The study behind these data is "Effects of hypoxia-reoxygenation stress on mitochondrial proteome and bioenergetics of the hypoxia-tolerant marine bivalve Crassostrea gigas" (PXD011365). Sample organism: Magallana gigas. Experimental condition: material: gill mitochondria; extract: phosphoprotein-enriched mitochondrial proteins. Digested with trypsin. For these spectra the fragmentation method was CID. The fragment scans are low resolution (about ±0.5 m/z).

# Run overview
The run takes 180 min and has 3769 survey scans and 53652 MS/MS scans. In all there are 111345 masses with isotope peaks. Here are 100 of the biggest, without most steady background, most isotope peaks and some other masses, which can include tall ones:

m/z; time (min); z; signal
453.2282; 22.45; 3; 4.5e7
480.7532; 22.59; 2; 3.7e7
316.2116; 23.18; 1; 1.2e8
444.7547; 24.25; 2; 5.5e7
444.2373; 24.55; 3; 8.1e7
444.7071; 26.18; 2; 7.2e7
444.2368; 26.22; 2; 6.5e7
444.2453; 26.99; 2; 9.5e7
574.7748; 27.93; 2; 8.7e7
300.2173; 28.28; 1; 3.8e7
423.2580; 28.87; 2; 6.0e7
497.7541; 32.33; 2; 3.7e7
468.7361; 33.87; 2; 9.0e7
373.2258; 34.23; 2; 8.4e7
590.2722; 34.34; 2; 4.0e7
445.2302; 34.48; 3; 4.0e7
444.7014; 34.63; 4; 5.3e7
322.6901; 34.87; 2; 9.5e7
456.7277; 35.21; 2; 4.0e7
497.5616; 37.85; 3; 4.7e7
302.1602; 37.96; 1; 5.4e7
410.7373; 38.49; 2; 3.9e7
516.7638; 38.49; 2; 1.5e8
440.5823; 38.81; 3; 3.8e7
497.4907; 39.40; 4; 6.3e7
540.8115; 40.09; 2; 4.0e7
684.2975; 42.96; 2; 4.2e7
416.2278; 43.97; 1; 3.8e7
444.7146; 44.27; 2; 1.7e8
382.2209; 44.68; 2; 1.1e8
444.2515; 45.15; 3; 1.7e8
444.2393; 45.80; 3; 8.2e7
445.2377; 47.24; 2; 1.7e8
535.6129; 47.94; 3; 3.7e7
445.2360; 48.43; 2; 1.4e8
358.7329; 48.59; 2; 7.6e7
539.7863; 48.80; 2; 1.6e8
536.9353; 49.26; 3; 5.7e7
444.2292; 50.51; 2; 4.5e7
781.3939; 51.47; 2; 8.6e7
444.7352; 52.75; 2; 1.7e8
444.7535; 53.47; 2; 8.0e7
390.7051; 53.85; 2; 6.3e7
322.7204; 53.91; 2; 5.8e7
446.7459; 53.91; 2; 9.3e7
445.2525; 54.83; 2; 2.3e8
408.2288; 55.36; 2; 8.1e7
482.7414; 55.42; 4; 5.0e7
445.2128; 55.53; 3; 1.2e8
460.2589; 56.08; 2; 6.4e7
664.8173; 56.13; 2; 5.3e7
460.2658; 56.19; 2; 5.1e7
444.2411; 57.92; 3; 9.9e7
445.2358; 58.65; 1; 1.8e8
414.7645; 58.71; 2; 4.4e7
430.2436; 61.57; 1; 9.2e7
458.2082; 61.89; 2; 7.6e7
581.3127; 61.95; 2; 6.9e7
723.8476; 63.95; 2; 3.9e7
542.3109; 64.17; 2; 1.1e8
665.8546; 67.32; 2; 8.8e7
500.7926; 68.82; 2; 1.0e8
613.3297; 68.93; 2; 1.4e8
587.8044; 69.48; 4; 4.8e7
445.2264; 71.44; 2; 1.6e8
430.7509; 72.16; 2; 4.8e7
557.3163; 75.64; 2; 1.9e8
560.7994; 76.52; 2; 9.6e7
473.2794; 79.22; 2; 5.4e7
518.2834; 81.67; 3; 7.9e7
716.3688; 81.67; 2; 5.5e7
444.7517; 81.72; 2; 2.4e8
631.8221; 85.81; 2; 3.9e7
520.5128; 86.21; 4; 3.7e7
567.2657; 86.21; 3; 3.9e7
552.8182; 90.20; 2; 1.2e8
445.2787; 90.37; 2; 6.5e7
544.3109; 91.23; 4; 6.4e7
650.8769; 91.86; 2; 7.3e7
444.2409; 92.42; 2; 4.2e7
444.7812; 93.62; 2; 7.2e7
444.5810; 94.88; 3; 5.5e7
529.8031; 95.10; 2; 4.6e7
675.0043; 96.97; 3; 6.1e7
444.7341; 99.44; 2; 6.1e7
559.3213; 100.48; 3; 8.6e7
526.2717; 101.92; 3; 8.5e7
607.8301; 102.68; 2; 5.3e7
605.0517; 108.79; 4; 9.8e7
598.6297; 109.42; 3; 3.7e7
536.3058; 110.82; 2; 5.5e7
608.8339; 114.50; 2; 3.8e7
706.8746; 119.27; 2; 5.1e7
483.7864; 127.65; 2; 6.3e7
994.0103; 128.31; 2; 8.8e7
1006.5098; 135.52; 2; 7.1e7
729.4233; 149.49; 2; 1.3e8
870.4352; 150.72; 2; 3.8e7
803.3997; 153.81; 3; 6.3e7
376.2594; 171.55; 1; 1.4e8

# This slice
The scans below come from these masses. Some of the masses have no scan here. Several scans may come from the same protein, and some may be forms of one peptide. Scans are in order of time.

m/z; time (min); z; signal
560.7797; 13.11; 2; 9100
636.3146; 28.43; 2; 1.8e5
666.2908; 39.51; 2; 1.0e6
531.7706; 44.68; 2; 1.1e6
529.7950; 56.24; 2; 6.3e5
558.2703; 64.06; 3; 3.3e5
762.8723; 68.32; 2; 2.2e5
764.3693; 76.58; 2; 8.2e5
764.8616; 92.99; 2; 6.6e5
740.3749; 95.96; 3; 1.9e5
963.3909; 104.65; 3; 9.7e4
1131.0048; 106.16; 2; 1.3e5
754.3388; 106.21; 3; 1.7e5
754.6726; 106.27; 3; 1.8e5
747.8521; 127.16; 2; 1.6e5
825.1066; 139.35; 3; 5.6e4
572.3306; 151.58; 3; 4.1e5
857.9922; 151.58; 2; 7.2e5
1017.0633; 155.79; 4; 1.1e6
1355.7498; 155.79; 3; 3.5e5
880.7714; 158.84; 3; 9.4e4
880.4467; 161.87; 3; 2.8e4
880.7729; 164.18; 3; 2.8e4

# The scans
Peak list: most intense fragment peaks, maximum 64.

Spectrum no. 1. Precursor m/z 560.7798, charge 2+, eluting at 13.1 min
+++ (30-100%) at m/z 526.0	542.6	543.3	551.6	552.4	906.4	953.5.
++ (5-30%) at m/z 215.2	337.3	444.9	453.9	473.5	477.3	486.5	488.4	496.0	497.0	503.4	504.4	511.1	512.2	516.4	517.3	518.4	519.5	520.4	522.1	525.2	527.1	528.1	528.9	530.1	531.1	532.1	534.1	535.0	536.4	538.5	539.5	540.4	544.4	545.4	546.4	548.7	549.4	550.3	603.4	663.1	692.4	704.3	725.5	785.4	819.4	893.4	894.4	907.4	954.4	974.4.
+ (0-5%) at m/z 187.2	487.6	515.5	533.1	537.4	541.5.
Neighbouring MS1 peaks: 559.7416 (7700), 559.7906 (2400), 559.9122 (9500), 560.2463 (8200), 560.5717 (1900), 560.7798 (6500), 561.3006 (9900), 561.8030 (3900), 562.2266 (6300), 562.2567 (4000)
Peak annotations:
| m/z | ion |
|---|---|
| 187.2 | a2+ |
| 215.2 | b2+ |
| 453.9 | y8++ |
| 488.4 | y4+ |
| 504.4 | y9++ |
| 551.6 | p-H2O++ |
| 603.4 | y5+ |
| 704.3 | y6+ |
| 819.4 | y7+ |
| 906.4 | y8+ |
| 907.4 | y8+ isotope |
| 974.4 | b9+ |
Best candidate: LTSDTDQNVK - 80% or LTSTDPMIDK - 15%
More than one sequence is compatible with the scan.

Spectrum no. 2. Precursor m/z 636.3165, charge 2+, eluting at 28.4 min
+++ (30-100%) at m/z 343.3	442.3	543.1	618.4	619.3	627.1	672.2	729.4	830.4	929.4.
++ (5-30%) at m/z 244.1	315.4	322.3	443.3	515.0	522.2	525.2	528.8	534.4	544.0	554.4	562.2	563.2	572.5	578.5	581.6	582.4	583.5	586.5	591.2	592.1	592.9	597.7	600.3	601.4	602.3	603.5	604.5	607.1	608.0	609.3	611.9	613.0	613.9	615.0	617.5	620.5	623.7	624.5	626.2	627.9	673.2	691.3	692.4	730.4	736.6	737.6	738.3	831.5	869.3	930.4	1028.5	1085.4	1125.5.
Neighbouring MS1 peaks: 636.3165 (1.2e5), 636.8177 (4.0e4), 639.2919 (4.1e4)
Peak annotations:
| m/z | ion |
|---|---|
| 244.1 | b3+ |
| 343.3 | b4+ |
| 442.3 | b5+ |
| 515.0 | y10++ |
| 582.4 | b7-H2O+ |
| 600.3 | b7+ |
| 601.4 | b7+ isotope |
| 627.1 | p-H2O++ |
| 672.2 | y6+ |
| 673.2 | y6+ isotope |
| 729.4 | y7+ |
| 730.4 | y7+ isotope |
| 830.4 | y8+ |
| 831.5 | y8+ isotope |
| 929.4 | y9+ |
| 930.4 | y9+ isotope |
| 1028.5 | y10+ |
| 1125.5 | b12+ |
Best candidate: DGAVVTGPNDAQK - 99%

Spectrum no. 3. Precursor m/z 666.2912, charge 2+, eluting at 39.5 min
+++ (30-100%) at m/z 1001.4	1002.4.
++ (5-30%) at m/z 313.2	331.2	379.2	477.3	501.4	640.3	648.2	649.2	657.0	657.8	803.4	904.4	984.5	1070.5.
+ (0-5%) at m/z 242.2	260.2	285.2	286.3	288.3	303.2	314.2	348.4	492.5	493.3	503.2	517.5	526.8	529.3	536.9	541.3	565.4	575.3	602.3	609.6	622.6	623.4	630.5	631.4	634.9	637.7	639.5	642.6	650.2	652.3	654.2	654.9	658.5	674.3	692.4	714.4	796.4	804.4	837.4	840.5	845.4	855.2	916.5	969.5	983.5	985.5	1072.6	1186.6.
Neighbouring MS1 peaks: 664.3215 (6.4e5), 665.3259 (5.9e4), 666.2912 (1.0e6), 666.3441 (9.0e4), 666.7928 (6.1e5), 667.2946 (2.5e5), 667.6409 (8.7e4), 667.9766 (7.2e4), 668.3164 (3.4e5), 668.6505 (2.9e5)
Peak annotations:
| m/z | ion |
|---|---|
| 242.2 | b3-H2O+ |
| 303.2 | a4+ |
| 313.2 | b4-H2O+ |
| 331.2 | b4+ |
| 348.4 | y3+ |
| 477.3 | y4+ |
| 501.4 | y8++ |
| 529.3 | b6+ |
| 536.9 | y9++ |
| 565.4 | y10++ |
| 640.3 | y5+ |
| 657.0 | p-H2O++ |
| 674.3 | b7-H2O+ |
| 803.4 | y6+ |
| 804.4 | y6+ isotope |
| 837.4 | b8-H2O+ |
| 904.4 | y7+ |
| 983.5 | y8-H2O+ |
| 1001.4 | y8+ |
| 1002.4 | y8+ isotope |
| 1072.6 | y9+ |
Best candidate: SN[+0.9840]GAPTYYESNK - 98%

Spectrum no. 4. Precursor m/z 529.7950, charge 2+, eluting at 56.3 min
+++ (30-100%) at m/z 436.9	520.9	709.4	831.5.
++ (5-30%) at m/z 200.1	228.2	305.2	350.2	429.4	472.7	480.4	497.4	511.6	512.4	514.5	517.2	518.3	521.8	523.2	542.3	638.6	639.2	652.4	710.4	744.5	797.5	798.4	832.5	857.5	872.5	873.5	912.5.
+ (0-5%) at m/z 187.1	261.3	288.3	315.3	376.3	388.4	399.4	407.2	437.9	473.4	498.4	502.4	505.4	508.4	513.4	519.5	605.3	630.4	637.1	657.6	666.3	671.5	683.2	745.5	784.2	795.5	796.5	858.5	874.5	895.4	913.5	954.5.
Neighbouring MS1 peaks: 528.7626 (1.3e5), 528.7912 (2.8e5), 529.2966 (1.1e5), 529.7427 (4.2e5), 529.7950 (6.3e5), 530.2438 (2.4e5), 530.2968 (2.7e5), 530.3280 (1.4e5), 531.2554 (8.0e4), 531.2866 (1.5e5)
Peak annotations:
| m/z | ion |
|---|---|
| 200.1 | a2+ |
| 228.2 | b2+ |
| 315.3 | b3+ |
| 388.4 | y3+ |
| 429.4 | b4+ |
| 517.2 | y4+ |
| 518.3 | y4+ isotope |
| 520.9 | p-H2O++ |
| 542.3 | b5+ |
| 630.4 | y5+ |
| 671.5 | b6+ |
| 744.5 | y6+ |
| 745.5 | y6+ isotope |
| 831.5 | y7+ |
| 832.5 | y7+ isotope |
| 895.4 | b8-NH3+ |
| 912.5 | b8+ |
| 913.5 | b8+ isotope |
Best candidate: NLSNLEQIK - 99%

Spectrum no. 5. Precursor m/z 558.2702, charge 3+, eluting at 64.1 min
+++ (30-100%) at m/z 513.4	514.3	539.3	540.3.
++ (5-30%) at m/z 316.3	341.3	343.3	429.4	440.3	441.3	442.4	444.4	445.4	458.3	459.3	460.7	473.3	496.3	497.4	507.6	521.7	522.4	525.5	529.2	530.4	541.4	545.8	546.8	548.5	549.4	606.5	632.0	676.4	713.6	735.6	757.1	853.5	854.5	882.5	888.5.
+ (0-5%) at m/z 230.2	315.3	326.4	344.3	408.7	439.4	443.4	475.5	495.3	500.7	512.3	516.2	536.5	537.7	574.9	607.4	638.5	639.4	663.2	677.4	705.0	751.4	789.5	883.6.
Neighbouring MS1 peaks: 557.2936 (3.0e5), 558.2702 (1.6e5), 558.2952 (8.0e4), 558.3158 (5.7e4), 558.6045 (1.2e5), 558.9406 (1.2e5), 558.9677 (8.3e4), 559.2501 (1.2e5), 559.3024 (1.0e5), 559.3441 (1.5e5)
Peak annotations:
| m/z | ion |
|---|---|
| 574.9 | y10++ |
| 606.5 | y5+ |
| 632.0 | y11++ |
| 713.6 | y12++ |
| 735.6 | y6+ |
| 757.1 | y13++ |
Best candidate: C[+57.0215]SYNVENAEFAIKK - 90%

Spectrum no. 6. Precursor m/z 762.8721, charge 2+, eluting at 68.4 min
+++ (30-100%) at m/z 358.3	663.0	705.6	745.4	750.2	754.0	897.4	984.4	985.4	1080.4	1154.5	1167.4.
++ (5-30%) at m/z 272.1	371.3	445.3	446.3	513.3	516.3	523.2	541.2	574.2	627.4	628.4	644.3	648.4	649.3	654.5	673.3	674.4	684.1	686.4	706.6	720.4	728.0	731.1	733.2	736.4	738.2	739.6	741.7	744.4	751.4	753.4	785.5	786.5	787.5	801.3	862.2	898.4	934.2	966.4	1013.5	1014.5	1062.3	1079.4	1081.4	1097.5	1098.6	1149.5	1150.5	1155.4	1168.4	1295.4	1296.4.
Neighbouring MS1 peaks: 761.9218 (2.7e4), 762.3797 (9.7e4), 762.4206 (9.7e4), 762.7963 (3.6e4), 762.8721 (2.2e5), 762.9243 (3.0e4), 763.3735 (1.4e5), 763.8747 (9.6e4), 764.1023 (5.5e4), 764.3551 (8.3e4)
Peak annotations:
| m/z | ion |
|---|---|
| 272.1 | b3+ |
| 358.3 | y3+ |
| 445.3 | y4+ |
| 446.3 | y4+ isotope |
| 513.3 | a6+ |
| 516.3 | y5+ |
| 523.2 | b6-H2O+ |
| 541.2 | b6+ |
| 627.4 | y12++ |
| 663.0 | y13++ |
| 733.2 | y7-NH3+ |
| 750.2 | y7+ |
| 751.4 | y7+ isotope |
| 754.0 | p-H2O++ |
| 862.2 | b9+ |
| 897.4 | y8+ |
| 898.4 | y8+ isotope |
| 966.4 | y9-H2O+ |
| 984.4 | y9+ |
| 985.4 | y9+ isotope |
| 1062.3 | b11-H2O+ |
| 1080.4 | b11+ |
| 1081.4 | b11+ isotope |
| 1097.5 | y10+ |
| 1098.6 | y10+ isotope |
| 1149.5 | b12-H2O+ |
| 1150.5 | b12-H2O+ isotope |
| 1154.5 | y11+ |
| 1155.4 | y11+ isotope |
| 1167.4 | b12+ |
| 1168.4 | b12+ isotope |
Best candidate: AEAVGISFSM[+15.9949]ASPNK - 99%

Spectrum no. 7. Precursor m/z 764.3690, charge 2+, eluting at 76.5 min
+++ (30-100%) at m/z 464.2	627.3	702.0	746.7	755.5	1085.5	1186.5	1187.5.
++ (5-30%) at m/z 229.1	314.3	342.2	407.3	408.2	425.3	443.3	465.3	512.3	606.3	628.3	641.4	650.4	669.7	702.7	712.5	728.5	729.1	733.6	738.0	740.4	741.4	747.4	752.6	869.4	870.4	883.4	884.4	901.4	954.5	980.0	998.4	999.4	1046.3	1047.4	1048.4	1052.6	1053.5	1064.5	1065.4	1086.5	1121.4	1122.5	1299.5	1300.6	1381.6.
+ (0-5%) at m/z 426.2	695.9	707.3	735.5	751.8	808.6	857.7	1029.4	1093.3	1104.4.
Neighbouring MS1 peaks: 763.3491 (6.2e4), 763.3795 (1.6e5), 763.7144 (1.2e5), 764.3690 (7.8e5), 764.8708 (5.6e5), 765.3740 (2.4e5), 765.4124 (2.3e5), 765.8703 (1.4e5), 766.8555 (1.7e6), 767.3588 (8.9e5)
Peak annotations:
| m/z | ion |
|---|---|
| 229.1 | b3+ |
| 314.3 | a4+ |
| 342.2 | b4+ |
| 407.3 | y3+ |
| 425.3 | b5-H2O+ |
| 443.3 | b5+ |
| 464.2 | y4+ |
| 465.3 | y4+ isotope |
| 512.3 | b6-H2O+ |
| 627.3 | y5+ |
| 628.3 | y5+ isotope |
| 641.4 | y11-H2O++ or b7-H2O+ |
| 650.4 | y11++ |
| 707.3 | y13++ |
| 740.4 | y6+ |
| 741.4 | y6+ isotope |
| 755.5 | p-H2O++ |
| 869.4 | y7+ |
| 870.4 | y7+ isotope |
| 883.4 | b9-H2O+ |
| 884.4 | b9-NH3+ |
| 901.4 | b9+ |
| 998.4 | y8+ |
| 999.4 | y8+ isotope |
| 1047.4 | b10-NH3+ |
| 1048.4 | b10-NH3+ isotope |
| 1064.5 | b10+ |
| 1065.4 | b10+ isotope |
| 1085.5 | y9+ |
| 1086.5 | y9+ isotope |
| 1104.4 | b11-NH3+ |
| 1121.4 | b11+ |
| 1122.5 | b11+ isotope |
| 1186.5 | y10+ |
| 1187.5 | y10+ isotope |
| 1299.5 | y11+ |
| 1300.6 | y11+ isotope |
| 1381.6 | b13+ |
Best candidate: NGGLTSEELYGPYK - 99%

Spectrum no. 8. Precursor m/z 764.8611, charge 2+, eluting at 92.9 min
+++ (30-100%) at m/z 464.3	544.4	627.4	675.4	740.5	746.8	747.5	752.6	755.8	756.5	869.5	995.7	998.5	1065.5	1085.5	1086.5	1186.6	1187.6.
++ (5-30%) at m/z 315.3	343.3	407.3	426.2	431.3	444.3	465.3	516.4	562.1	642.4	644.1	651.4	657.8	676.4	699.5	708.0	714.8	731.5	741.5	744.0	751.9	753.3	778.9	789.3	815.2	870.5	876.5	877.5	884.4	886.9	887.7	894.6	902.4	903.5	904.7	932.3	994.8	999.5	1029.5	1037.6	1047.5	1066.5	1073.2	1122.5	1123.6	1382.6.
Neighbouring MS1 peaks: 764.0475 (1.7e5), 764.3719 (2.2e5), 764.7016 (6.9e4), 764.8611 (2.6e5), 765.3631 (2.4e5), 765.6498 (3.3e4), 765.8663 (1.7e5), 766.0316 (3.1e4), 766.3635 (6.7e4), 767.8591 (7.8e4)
Compared with scan 7, this peptide measures about 0.98 Da heavier. Shared peaks include that scan's y3+, y4+, y5+, y6+, y7+, y8+, y9+ and y10+.
Peak annotations:
| m/z | ion |
|---|---|
| 315.3 | a4+ |
| 343.3 | b4+ |
| 407.3 | y3+ |
| 426.2 | b5-H2O+ |
| 444.3 | b5+ |
| 464.3 | y4+ |
| 465.3 | y4+ isotope |
| 627.4 | y5+ |
| 642.4 | b7-H2O+ |
| 740.5 | y6+ |
| 741.5 | y6+ isotope |
| 755.8 | p-H2O++ |
| 789.3 | b8+ |
| 869.5 | y7+ |
| 870.5 | y7+ isotope |
| 884.4 | b9-H2O+ |
| 902.4 | b9+ |
| 903.5 | b9+ isotope |
| 998.5 | y8+ |
| 999.5 | y8+ isotope |
| 1047.5 | b10-H2O+ |
| 1065.5 | b10+ |
| 1066.5 | b10+ isotope |
| 1085.5 | y9+ |
| 1086.5 | y9+ isotope |
| 1122.5 | b11+ |
| 1186.6 | y10+ |
| 1187.6 | y10+ isotope |
| 1382.6 | b13+ |
Best candidate: N[+0.9840]GGLTSEELYGPYK - 90%

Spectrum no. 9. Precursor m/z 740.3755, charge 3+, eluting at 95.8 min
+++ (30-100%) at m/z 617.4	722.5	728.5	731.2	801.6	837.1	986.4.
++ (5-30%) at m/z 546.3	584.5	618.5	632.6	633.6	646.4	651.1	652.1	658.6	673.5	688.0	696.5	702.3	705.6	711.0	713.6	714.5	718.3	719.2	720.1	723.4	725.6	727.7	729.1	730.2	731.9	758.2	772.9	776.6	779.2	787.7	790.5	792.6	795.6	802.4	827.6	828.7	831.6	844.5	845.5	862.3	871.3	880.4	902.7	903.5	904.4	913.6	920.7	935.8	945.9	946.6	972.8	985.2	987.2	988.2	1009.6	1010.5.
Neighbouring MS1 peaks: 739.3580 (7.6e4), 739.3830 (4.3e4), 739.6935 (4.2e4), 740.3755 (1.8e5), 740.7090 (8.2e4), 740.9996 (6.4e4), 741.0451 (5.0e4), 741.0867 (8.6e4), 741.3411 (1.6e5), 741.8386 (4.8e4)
Peak annotations:
| m/z | ion |
|---|---|
| 546.3 | y5+ |
| 617.4 | y6+ |
| 618.5 | y6+ isotope |
| 658.6 | y12++ |
| 688.0 | b12++ |
| 722.5 | y13++ |
| 801.6 | b14++ |
| 831.6 | y15++ |
| 837.1 | b15++ |
| 844.5 | y8+ |
| 845.5 | y8+ isotope |
| 903.5 | b8+ |
Best candidate: ILNSEAFQTEQINIANGEAR as its M+1 isotope - 90%

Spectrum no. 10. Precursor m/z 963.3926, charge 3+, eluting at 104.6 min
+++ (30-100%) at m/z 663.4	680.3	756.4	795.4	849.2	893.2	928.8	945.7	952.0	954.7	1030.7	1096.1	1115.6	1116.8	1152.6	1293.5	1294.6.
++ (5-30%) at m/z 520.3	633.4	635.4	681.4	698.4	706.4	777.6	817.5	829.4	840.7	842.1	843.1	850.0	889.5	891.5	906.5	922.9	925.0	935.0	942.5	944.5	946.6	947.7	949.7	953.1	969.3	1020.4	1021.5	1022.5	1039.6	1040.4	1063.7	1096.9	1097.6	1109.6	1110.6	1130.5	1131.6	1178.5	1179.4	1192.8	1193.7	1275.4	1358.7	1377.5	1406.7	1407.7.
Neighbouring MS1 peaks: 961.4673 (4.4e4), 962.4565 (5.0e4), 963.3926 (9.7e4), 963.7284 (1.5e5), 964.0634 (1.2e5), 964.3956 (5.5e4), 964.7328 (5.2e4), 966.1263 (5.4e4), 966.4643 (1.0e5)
Peak annotations:
| m/z | ion |
|---|---|
| 663.4 | y12++ |
| 680.3 | y6+ |
| 681.4 | y6+ isotope |
| 698.4 | b6+ |
| 756.4 | y14++ |
| 795.4 | y7+ |
| 829.4 | b7+ |
| 849.2 | y15++ |
| 893.2 | y16++ |
| 925.0 | b16++ |
| 944.5 | b8+ |
| 969.3 | y8+ |
| 1030.7 | y18++ |
| 1040.4 | y9+ |
| 1096.1 | y19++ |
| 1152.6 | y20++ |
| 1377.5 | b11+ |
Best candidate: LSQQQLMDC[+57.0215]SWGEGNNAC[+71.0371]DGGEDFR - 90%

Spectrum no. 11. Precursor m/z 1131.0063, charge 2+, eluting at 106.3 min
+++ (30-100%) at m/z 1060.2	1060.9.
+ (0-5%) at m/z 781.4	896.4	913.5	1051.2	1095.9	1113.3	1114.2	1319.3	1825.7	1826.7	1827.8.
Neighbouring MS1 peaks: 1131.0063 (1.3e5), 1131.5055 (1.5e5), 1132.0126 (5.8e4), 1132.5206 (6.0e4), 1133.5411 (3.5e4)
Peak annotations:
| m/z | ion |
|---|---|
| 781.4 | y6+ |
| 896.4 | y7+ |
| 1051.2 | y18-H2O++ |
| 1060.2 | y18++ |
| 1825.7 | y15+ |
| 1826.7 | y15+ isotope |
Best candidate: AAPPVPDQVDEMDDLYDNTR - 90%

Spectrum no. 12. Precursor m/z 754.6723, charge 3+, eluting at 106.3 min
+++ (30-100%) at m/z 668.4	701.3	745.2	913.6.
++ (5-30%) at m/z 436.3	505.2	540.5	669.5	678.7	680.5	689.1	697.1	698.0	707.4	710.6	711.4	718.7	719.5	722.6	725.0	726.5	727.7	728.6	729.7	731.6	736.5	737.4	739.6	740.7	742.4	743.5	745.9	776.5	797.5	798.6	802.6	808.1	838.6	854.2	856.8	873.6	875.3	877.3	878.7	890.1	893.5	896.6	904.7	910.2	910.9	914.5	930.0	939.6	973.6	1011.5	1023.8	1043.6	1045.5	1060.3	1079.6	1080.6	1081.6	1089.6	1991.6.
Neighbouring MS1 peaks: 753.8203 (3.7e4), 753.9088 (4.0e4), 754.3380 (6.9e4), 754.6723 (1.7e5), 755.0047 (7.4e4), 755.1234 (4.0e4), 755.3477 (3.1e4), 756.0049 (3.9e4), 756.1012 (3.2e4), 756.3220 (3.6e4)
Peak annotations:
| m/z | ion |
|---|---|
| 436.3 | b5+ |
| 505.2 | y4+ |
| 668.4 | y5+ |
| 669.5 | y5+ isotope |
| 740.7 | b14++ |
| 776.5 | b8+ |
| 797.5 | b15++ |
| 875.3 | b9+ |
| 896.6 | y7+ |
| 904.7 | y15-H2O++ |
| 913.6 | y15++ |
| 1011.5 | y8+ or y17++ |
| 1060.3 | y18++ |
Best candidate: AAPPVPDQVDEMDDLYDNTR as its M+1 isotope - 90%

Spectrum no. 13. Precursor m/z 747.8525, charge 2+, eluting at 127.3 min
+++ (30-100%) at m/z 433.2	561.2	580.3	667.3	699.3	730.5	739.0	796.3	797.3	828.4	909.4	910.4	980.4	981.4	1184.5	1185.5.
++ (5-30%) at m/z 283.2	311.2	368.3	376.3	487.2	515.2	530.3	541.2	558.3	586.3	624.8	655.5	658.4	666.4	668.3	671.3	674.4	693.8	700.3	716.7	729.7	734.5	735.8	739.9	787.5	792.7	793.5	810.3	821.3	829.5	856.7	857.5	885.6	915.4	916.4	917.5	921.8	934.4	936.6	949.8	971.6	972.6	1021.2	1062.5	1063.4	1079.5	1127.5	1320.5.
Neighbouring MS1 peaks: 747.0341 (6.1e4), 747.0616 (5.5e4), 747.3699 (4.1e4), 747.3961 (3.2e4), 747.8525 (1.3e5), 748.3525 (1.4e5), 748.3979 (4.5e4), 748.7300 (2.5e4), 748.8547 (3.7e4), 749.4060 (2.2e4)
Peak annotations:
| m/z | ion |
|---|---|
| 283.2 | a2+ |
| 311.2 | b2+ |
| 368.3 | b3+ |
| 376.3 | y3+ |
| 433.2 | y4+ |
| 487.2 | a4+ |
| 515.2 | b4+ |
| 558.3 | a5+ |
| 580.3 | y5+ |
| 586.3 | b5+ |
| 666.4 | y12++ |
| 667.3 | y6+ |
| 668.3 | y6+ isotope |
| 699.3 | b6+ |
| 700.3 | b6+ isotope |
| 739.0 | p-H2O++ |
| 796.3 | y7+ |
| 797.3 | y7+ isotope |
| 810.3 | b7-H2O+ |
| 828.4 | b7+ |
| 829.5 | b7+ isotope |
| 909.4 | y8+ |
| 910.4 | y8+ isotope |
| 915.4 | b8+ |
| 980.4 | y9+ |
| 981.4 | y9+ isotope |
| 1062.5 | b9+ |
| 1127.5 | y10+ |
| 1184.5 | y11+ |
| 1185.5 | y11+ isotope |
| 1320.5 | b12+ |
Best candidate: YFGFALESFGSNR - 99%

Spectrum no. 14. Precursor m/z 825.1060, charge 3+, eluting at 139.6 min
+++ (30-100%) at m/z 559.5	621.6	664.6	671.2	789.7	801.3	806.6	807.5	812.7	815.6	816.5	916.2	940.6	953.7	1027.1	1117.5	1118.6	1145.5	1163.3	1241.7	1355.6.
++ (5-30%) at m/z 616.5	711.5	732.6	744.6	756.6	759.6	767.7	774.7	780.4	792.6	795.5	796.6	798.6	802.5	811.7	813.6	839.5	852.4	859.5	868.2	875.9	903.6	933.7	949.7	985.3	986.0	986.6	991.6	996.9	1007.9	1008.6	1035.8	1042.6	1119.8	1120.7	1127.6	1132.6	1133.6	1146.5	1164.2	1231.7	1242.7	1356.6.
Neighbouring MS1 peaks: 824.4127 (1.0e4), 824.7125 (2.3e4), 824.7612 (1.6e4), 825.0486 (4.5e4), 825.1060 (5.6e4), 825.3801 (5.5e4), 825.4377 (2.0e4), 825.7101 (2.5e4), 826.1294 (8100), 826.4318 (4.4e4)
Peak annotations: no ion series assigned
Best candidate: no confident match

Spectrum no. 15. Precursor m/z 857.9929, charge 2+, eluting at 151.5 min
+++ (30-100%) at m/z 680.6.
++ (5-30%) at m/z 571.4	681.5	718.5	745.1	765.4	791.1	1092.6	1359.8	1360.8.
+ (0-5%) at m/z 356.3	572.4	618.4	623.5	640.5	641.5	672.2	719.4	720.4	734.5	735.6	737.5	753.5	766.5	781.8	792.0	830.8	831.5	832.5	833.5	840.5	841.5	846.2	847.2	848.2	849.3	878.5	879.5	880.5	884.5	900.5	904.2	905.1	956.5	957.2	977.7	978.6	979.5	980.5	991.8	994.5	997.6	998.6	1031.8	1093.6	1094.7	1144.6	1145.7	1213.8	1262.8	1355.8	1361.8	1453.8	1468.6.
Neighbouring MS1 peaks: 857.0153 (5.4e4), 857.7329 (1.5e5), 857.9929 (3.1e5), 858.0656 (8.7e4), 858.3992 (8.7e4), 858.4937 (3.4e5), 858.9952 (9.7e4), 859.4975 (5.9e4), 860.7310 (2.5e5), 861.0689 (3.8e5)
Peak annotations:
| m/z | ion |
|---|---|
| 571.4 | y5+ |
| 572.4 | y5+ isotope |
| 680.6 | y12++ |
| 718.5 | y6+ |
| 737.5 | b7+ |
| 745.1 | y13++ |
| 831.5 | y7+ |
| 884.5 | b8+ |
| 978.6 | y8+ |
| 997.6 | b9+ |
| 998.6 | b9+ isotope |
| 1092.6 | y9+ |
| 1093.6 | y9+ isotope |
| 1144.6 | b10+ |
| 1145.7 | b10+ isotope |
| 1213.8 | a11+ |
| 1359.8 | y12+ |
| 1360.8 | y12+ isotope |
| 1453.8 | b13+ |
Best candidate: ILEPGLNFIFPIVDK - 99%

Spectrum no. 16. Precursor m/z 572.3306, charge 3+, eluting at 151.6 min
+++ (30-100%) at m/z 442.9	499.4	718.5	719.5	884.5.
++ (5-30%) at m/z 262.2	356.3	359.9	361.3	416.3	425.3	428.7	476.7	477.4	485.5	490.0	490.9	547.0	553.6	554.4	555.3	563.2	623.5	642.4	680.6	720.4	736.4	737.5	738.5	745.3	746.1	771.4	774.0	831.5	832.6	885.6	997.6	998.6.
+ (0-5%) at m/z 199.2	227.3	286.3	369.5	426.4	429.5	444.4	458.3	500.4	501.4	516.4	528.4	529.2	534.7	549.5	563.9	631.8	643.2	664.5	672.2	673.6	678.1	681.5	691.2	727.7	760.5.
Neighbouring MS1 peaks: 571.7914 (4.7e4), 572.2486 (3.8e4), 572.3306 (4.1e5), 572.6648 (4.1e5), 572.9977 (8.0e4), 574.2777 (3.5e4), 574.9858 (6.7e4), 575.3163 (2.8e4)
The same neutral mass as scan 15, at another charge and at about the same time. Shared peaks include scan 15's b7+, b8+, b9+, y6+, y7+, y12++ and y13++.
Peak annotations:
| m/z | ion |
|---|---|
| 199.2 | a2+ |
| 227.3 | b2+ |
| 262.2 | y2+ |
| 356.3 | b3+ |
| 359.9 | y6++ |
| 361.3 | y3+ |
| 416.3 | y7++ |
| 425.3 | a4+ |
| 442.9 | b8++ |
| 490.0 | y8++ |
| 499.4 | b9++ |
| 547.0 | y9++ |
| 554.4 | y5-NH3+ |
| 563.9 | b10-H2O++ |
| 678.1 | b12++ |
| 680.6 | y12++ |
| 718.5 | y6+ |
| 719.5 | y6+ isotope |
| 736.4 | y13-NH3++ or y13-H2O++ |
| 737.5 | b7+ |
| 738.5 | b7+ isotope |
| 745.3 | y13++ |
| 831.5 | y7+ |
| 832.6 | y7+ isotope |
| 884.5 | b8+ |
| 885.6 | b8+ isotope |
| 997.6 | b9+ |
| 998.6 | b9+ isotope |
Best candidate: ILEPGLNFIFPIVDK - 99%

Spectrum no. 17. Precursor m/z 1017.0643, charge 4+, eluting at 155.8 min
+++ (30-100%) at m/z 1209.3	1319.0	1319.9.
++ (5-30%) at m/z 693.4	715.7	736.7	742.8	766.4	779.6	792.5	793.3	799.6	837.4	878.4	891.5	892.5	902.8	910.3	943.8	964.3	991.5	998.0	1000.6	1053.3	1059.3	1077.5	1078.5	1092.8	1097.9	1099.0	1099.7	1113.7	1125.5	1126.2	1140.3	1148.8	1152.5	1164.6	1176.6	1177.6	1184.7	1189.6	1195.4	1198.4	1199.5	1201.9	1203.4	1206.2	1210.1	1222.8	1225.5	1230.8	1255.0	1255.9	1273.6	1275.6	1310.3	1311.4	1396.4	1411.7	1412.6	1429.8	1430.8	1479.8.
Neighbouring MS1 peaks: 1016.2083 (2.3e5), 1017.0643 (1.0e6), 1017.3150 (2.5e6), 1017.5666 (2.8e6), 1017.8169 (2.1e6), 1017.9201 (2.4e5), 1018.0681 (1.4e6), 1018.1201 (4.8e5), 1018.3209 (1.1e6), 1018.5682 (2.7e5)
Peak annotations:
| m/z | ion |
|---|---|
| 693.4 | y6+ |
| 779.6 | y15++ |
| 792.5 | y7+ |
| 793.3 | y7+ isotope |
| 891.5 | y8+ |
| 1077.5 | y10+ |
| 1078.5 | y10+ isotope |
| 1126.2 | y22++ |
| 1148.8 | b22++ |
| 1152.5 | b11-NH3+ |
| 1176.6 | y11+ |
| 1177.6 | y11+ isotope |
| 1198.4 | b23++ |
| 1209.3 | y35+++ |
| 1255.0 | b24++ |
| 1275.6 | y12+ |
| 1319.0 | b25++ |
| 1429.8 | y14+ |
| 1430.8 | y14+ isotope |
Best candidate: QVNVPTINGVFGILPQHVPTLAVLQPGVVSVVVNDSETK - 90%

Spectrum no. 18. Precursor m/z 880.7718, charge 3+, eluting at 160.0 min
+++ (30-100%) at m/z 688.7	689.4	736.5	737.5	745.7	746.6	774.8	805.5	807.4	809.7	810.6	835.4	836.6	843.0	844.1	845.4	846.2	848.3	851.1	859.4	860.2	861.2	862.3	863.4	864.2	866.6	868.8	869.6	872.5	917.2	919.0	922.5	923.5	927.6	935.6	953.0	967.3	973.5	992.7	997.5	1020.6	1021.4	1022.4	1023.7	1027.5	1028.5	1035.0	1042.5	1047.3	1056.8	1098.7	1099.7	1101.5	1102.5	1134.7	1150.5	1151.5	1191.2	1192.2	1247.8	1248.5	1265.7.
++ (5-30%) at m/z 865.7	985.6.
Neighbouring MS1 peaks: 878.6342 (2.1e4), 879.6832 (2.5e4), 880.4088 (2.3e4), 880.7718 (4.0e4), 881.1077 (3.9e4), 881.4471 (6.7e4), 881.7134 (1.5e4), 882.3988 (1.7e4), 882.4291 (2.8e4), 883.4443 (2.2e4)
Peak annotations:
| m/z | ion |
|---|---|
| 689.4 | b13++ |
| 736.5 | y6+ |
| 737.5 | y6+ isotope |
| 807.4 | y7+ |
| 810.6 | b15++ |
| 860.2 | b16++ |
| 922.5 | y8+ |
| 953.0 | b18++ |
| 1021.4 | y9+ |
| 1022.4 | y9+ isotope |
| 1042.5 | y18++ |
| 1101.5 | b11+ |
| 1134.7 | b21++ |
| 1150.5 | y10+ |
| 1191.2 | b22++ |
| 1247.8 | b23++ |
Best candidate: DAAVEATDKAEFQ[+0.9840]IEVDAYEAILK - 65% or DAAVEATDKAEFQIEVDAYEAILK as its M+1 isotope - 10%
The 1 Da shift has two readings: isotope or deamidation.

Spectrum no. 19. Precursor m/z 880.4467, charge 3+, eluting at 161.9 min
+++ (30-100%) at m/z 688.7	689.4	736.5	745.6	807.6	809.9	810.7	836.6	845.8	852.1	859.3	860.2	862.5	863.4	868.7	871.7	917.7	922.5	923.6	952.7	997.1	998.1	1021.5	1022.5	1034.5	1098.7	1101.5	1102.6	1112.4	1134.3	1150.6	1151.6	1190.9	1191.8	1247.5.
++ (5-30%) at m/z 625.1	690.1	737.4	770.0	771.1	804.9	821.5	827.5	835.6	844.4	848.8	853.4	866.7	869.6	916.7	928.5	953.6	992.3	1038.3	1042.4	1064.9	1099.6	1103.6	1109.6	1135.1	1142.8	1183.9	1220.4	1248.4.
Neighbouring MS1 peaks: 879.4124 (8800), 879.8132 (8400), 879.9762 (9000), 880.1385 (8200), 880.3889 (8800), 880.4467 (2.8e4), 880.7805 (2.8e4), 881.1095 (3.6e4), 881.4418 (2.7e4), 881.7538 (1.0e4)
Peak annotations:
| m/z | ion |
|---|---|
| 625.1 | b12++ |
| 688.7 | b13++ |
| 736.5 | y6+ |
| 737.4 | y6+ isotope |
| 745.6 | b14++ |
| 770.0 | y13++ |
| 807.6 | y7+ |
| 809.9 | b15++ |
| 859.3 | b16++ |
| 922.5 | y8+ |
| 923.6 | y8+ isotope |
| 952.7 | b18++ |
| 1021.5 | y9+ |
| 1022.5 | y9+ isotope |
| 1034.5 | b19++ |
| 1042.4 | y18++ |
| 1098.7 | b20++ |
| 1101.5 | b11+ |
| 1102.6 | b11+ isotope |
| 1134.3 | b21++ |
| 1150.6 | y10+ |
| 1151.6 | y10+ isotope |
| 1247.5 | b23++ |
Best candidate: DAAVEATDKAEFQIEVDAYEAILK - 90%

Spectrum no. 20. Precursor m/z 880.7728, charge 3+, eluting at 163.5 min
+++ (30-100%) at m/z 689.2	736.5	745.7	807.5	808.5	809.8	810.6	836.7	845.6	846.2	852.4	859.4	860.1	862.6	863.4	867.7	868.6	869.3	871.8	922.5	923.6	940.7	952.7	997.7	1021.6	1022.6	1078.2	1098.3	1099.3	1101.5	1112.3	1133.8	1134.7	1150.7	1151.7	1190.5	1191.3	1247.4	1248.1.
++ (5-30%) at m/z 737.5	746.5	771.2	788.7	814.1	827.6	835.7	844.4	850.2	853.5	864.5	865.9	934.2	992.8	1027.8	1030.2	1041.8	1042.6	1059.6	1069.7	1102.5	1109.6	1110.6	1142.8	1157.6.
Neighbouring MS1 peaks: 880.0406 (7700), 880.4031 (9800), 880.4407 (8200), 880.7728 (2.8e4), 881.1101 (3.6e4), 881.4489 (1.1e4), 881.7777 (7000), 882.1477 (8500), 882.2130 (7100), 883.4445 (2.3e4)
Peak annotations:
| m/z | ion |
|---|---|
| 736.5 | y6+ |
| 745.7 | b14++ |
| 807.5 | y7+ |
| 859.4 | b16++ |
| 922.5 | y8+ |
| 923.6 | y8+ isotope |
| 934.2 | y16++ |
| 952.7 | b18++ |
| 1021.6 | y9+ |
| 1022.6 | y9+ isotope |
| 1101.5 | b11+ |
| 1102.5 | b11+ isotope |
| 1150.7 | y10+ |
| 1151.7 | y10+ isotope |
| 1247.4 | b23++ |
Best candidate: DAAVEATDKAEFQIEVDAYEAILK as its M+1 isotope - 75% or DAAVEATDKAEFQ[+0.9840]IEVDAYEAILK - 10%
The 1 Da shift has two readings: isotope or deamidation.

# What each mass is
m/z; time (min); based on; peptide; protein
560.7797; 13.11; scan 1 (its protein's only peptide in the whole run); LTSDTDQNVK (uncertain); Protein VAC14 homolog (A0A8W8KHC8), if the peptide is right (rests on one peptide)
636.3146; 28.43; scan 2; DGAVVTGPNDAQK; Integrin alpha first immunoglubulin-like domain-containing protein (A0A8W8MEH1)
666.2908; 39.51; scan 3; SN[+0.9840]GAPTYYESNK; Dual oxidase maturation factor 1 (K1R7Y4)
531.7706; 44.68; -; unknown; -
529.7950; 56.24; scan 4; NLSNLEQIK; Band 7 domain-containing protein (A0A8W8HWV7)
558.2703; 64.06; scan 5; C[+57.0215]SYNVENAEFAIKK; Band 7 domain-containing protein (A0A8W8HWV7)
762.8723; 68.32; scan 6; AEAVGISFSM[+15.9949]ASPNK; ATP synthase subunit delta, mitochondrial (K1PQJ9)
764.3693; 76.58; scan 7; NGGLTSEELYGPYK; Counting factor associated protein D (A0A8W8NWQ5)
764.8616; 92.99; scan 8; N[+0.9840]GGLTSEELYGPYK; Counting factor associated protein D (A0A8W8NWQ5)
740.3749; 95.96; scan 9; ILNSEAFQTEQINIANGEAR as its M+1 isotope; Band 7 domain-containing protein (A0A8W8HWV7)
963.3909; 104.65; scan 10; LSQQQLMDC[+57.0215]SWGEGNNAC[+71.0371]DGGEDFR; Counting factor associated protein D (A0A8W8NWQ5)
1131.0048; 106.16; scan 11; AAPPVPDQVDEMDDLYDNTR; Dual oxidase maturation factor 1 (K1R7Y4)
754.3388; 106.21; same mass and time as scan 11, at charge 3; AAPPVPDQVDEMDDLYDNTR; Dual oxidase maturation factor 1 (K1R7Y4)
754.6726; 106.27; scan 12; AAPPVPDQVDEMDDLYDNTR as its M+1 isotope; Dual oxidase maturation factor 1 (K1R7Y4)
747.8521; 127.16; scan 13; YFGFALESFGSNR; Integrin alpha first immunoglubulin-like domain-containing protein (A0A8W8MEH1)
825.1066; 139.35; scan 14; unknown; -
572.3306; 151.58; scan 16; ILEPGLNFIFPIVDK; Band 7 domain-containing protein (A0A8W8HWV7)
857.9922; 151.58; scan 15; ILEPGLNFIFPIVDK; Band 7 domain-containing protein (A0A8W8HWV7)
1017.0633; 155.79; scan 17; QVNVPTINGVFGILPQHVPTLAVLQPGVVSVVVNDSETK; ATP synthase subunit delta, mitochondrial (K1PQJ9)
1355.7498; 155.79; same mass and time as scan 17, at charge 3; QVNVPTINGVFGILPQHVPTLAVLQPGVVSVVVNDSETK; ATP synthase subunit delta, mitochondrial (K1PQJ9)
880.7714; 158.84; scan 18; DAAVEATDKAEFQ[+0.9840]IEVDAYEAILK (uncertain); ATP synthase subunit delta, mitochondrial (K1PQJ9), if the peptide is right
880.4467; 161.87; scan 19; DAAVEATDKAEFQIEVDAYEAILK; ATP synthase subunit delta, mitochondrial (K1PQJ9)
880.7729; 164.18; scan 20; DAAVEATDKAEFQIEVDAYEAILK as its M+1 isotope (uncertain); ATP synthase subunit delta, mitochondrial (K1PQJ9)

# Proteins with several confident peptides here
- Scans 2 and 13: 2 peptides of Integrin alpha first immunoglubulin-like domain-containing protein (A0A8W8MEH1, Magallana gigas). These scans cover residues 215-227 and 806-818 of its 979 residues.
- Scans 3, 11 and 12: 2 peptides of Dual oxidase maturation factor 1 (CGI_10023211, K1R7Y4, Magallana gigas). These scans cover residues 12-23 and 396-415 of its 427 residues.
- Scans 4, 5, 9, 15 and 16: 4 peptides of Band 7 domain-containing protein (A0A8W8HWV7, Magallana gigas). These scans cover residues 73-87, 130-143, 241-260 and 333-341 of its 361 residues.
- Scans 6, 17, 19 and 20: 3 peptides of ATP synthase subunit delta, mitochondrial (CGI_10004572, K1PQJ9, Magallana gigas). These scans cover residues 33-47, 57-95 and 142-165 of its 171 residues. Scan 18 may belong here too.
- Scans 7, 8 and 10: 2 peptides of Counting factor associated protein D (A0A8W8NWQ5, Magallana gigas). These scans cover residues 368-392 and 400-413 of its 538 residues.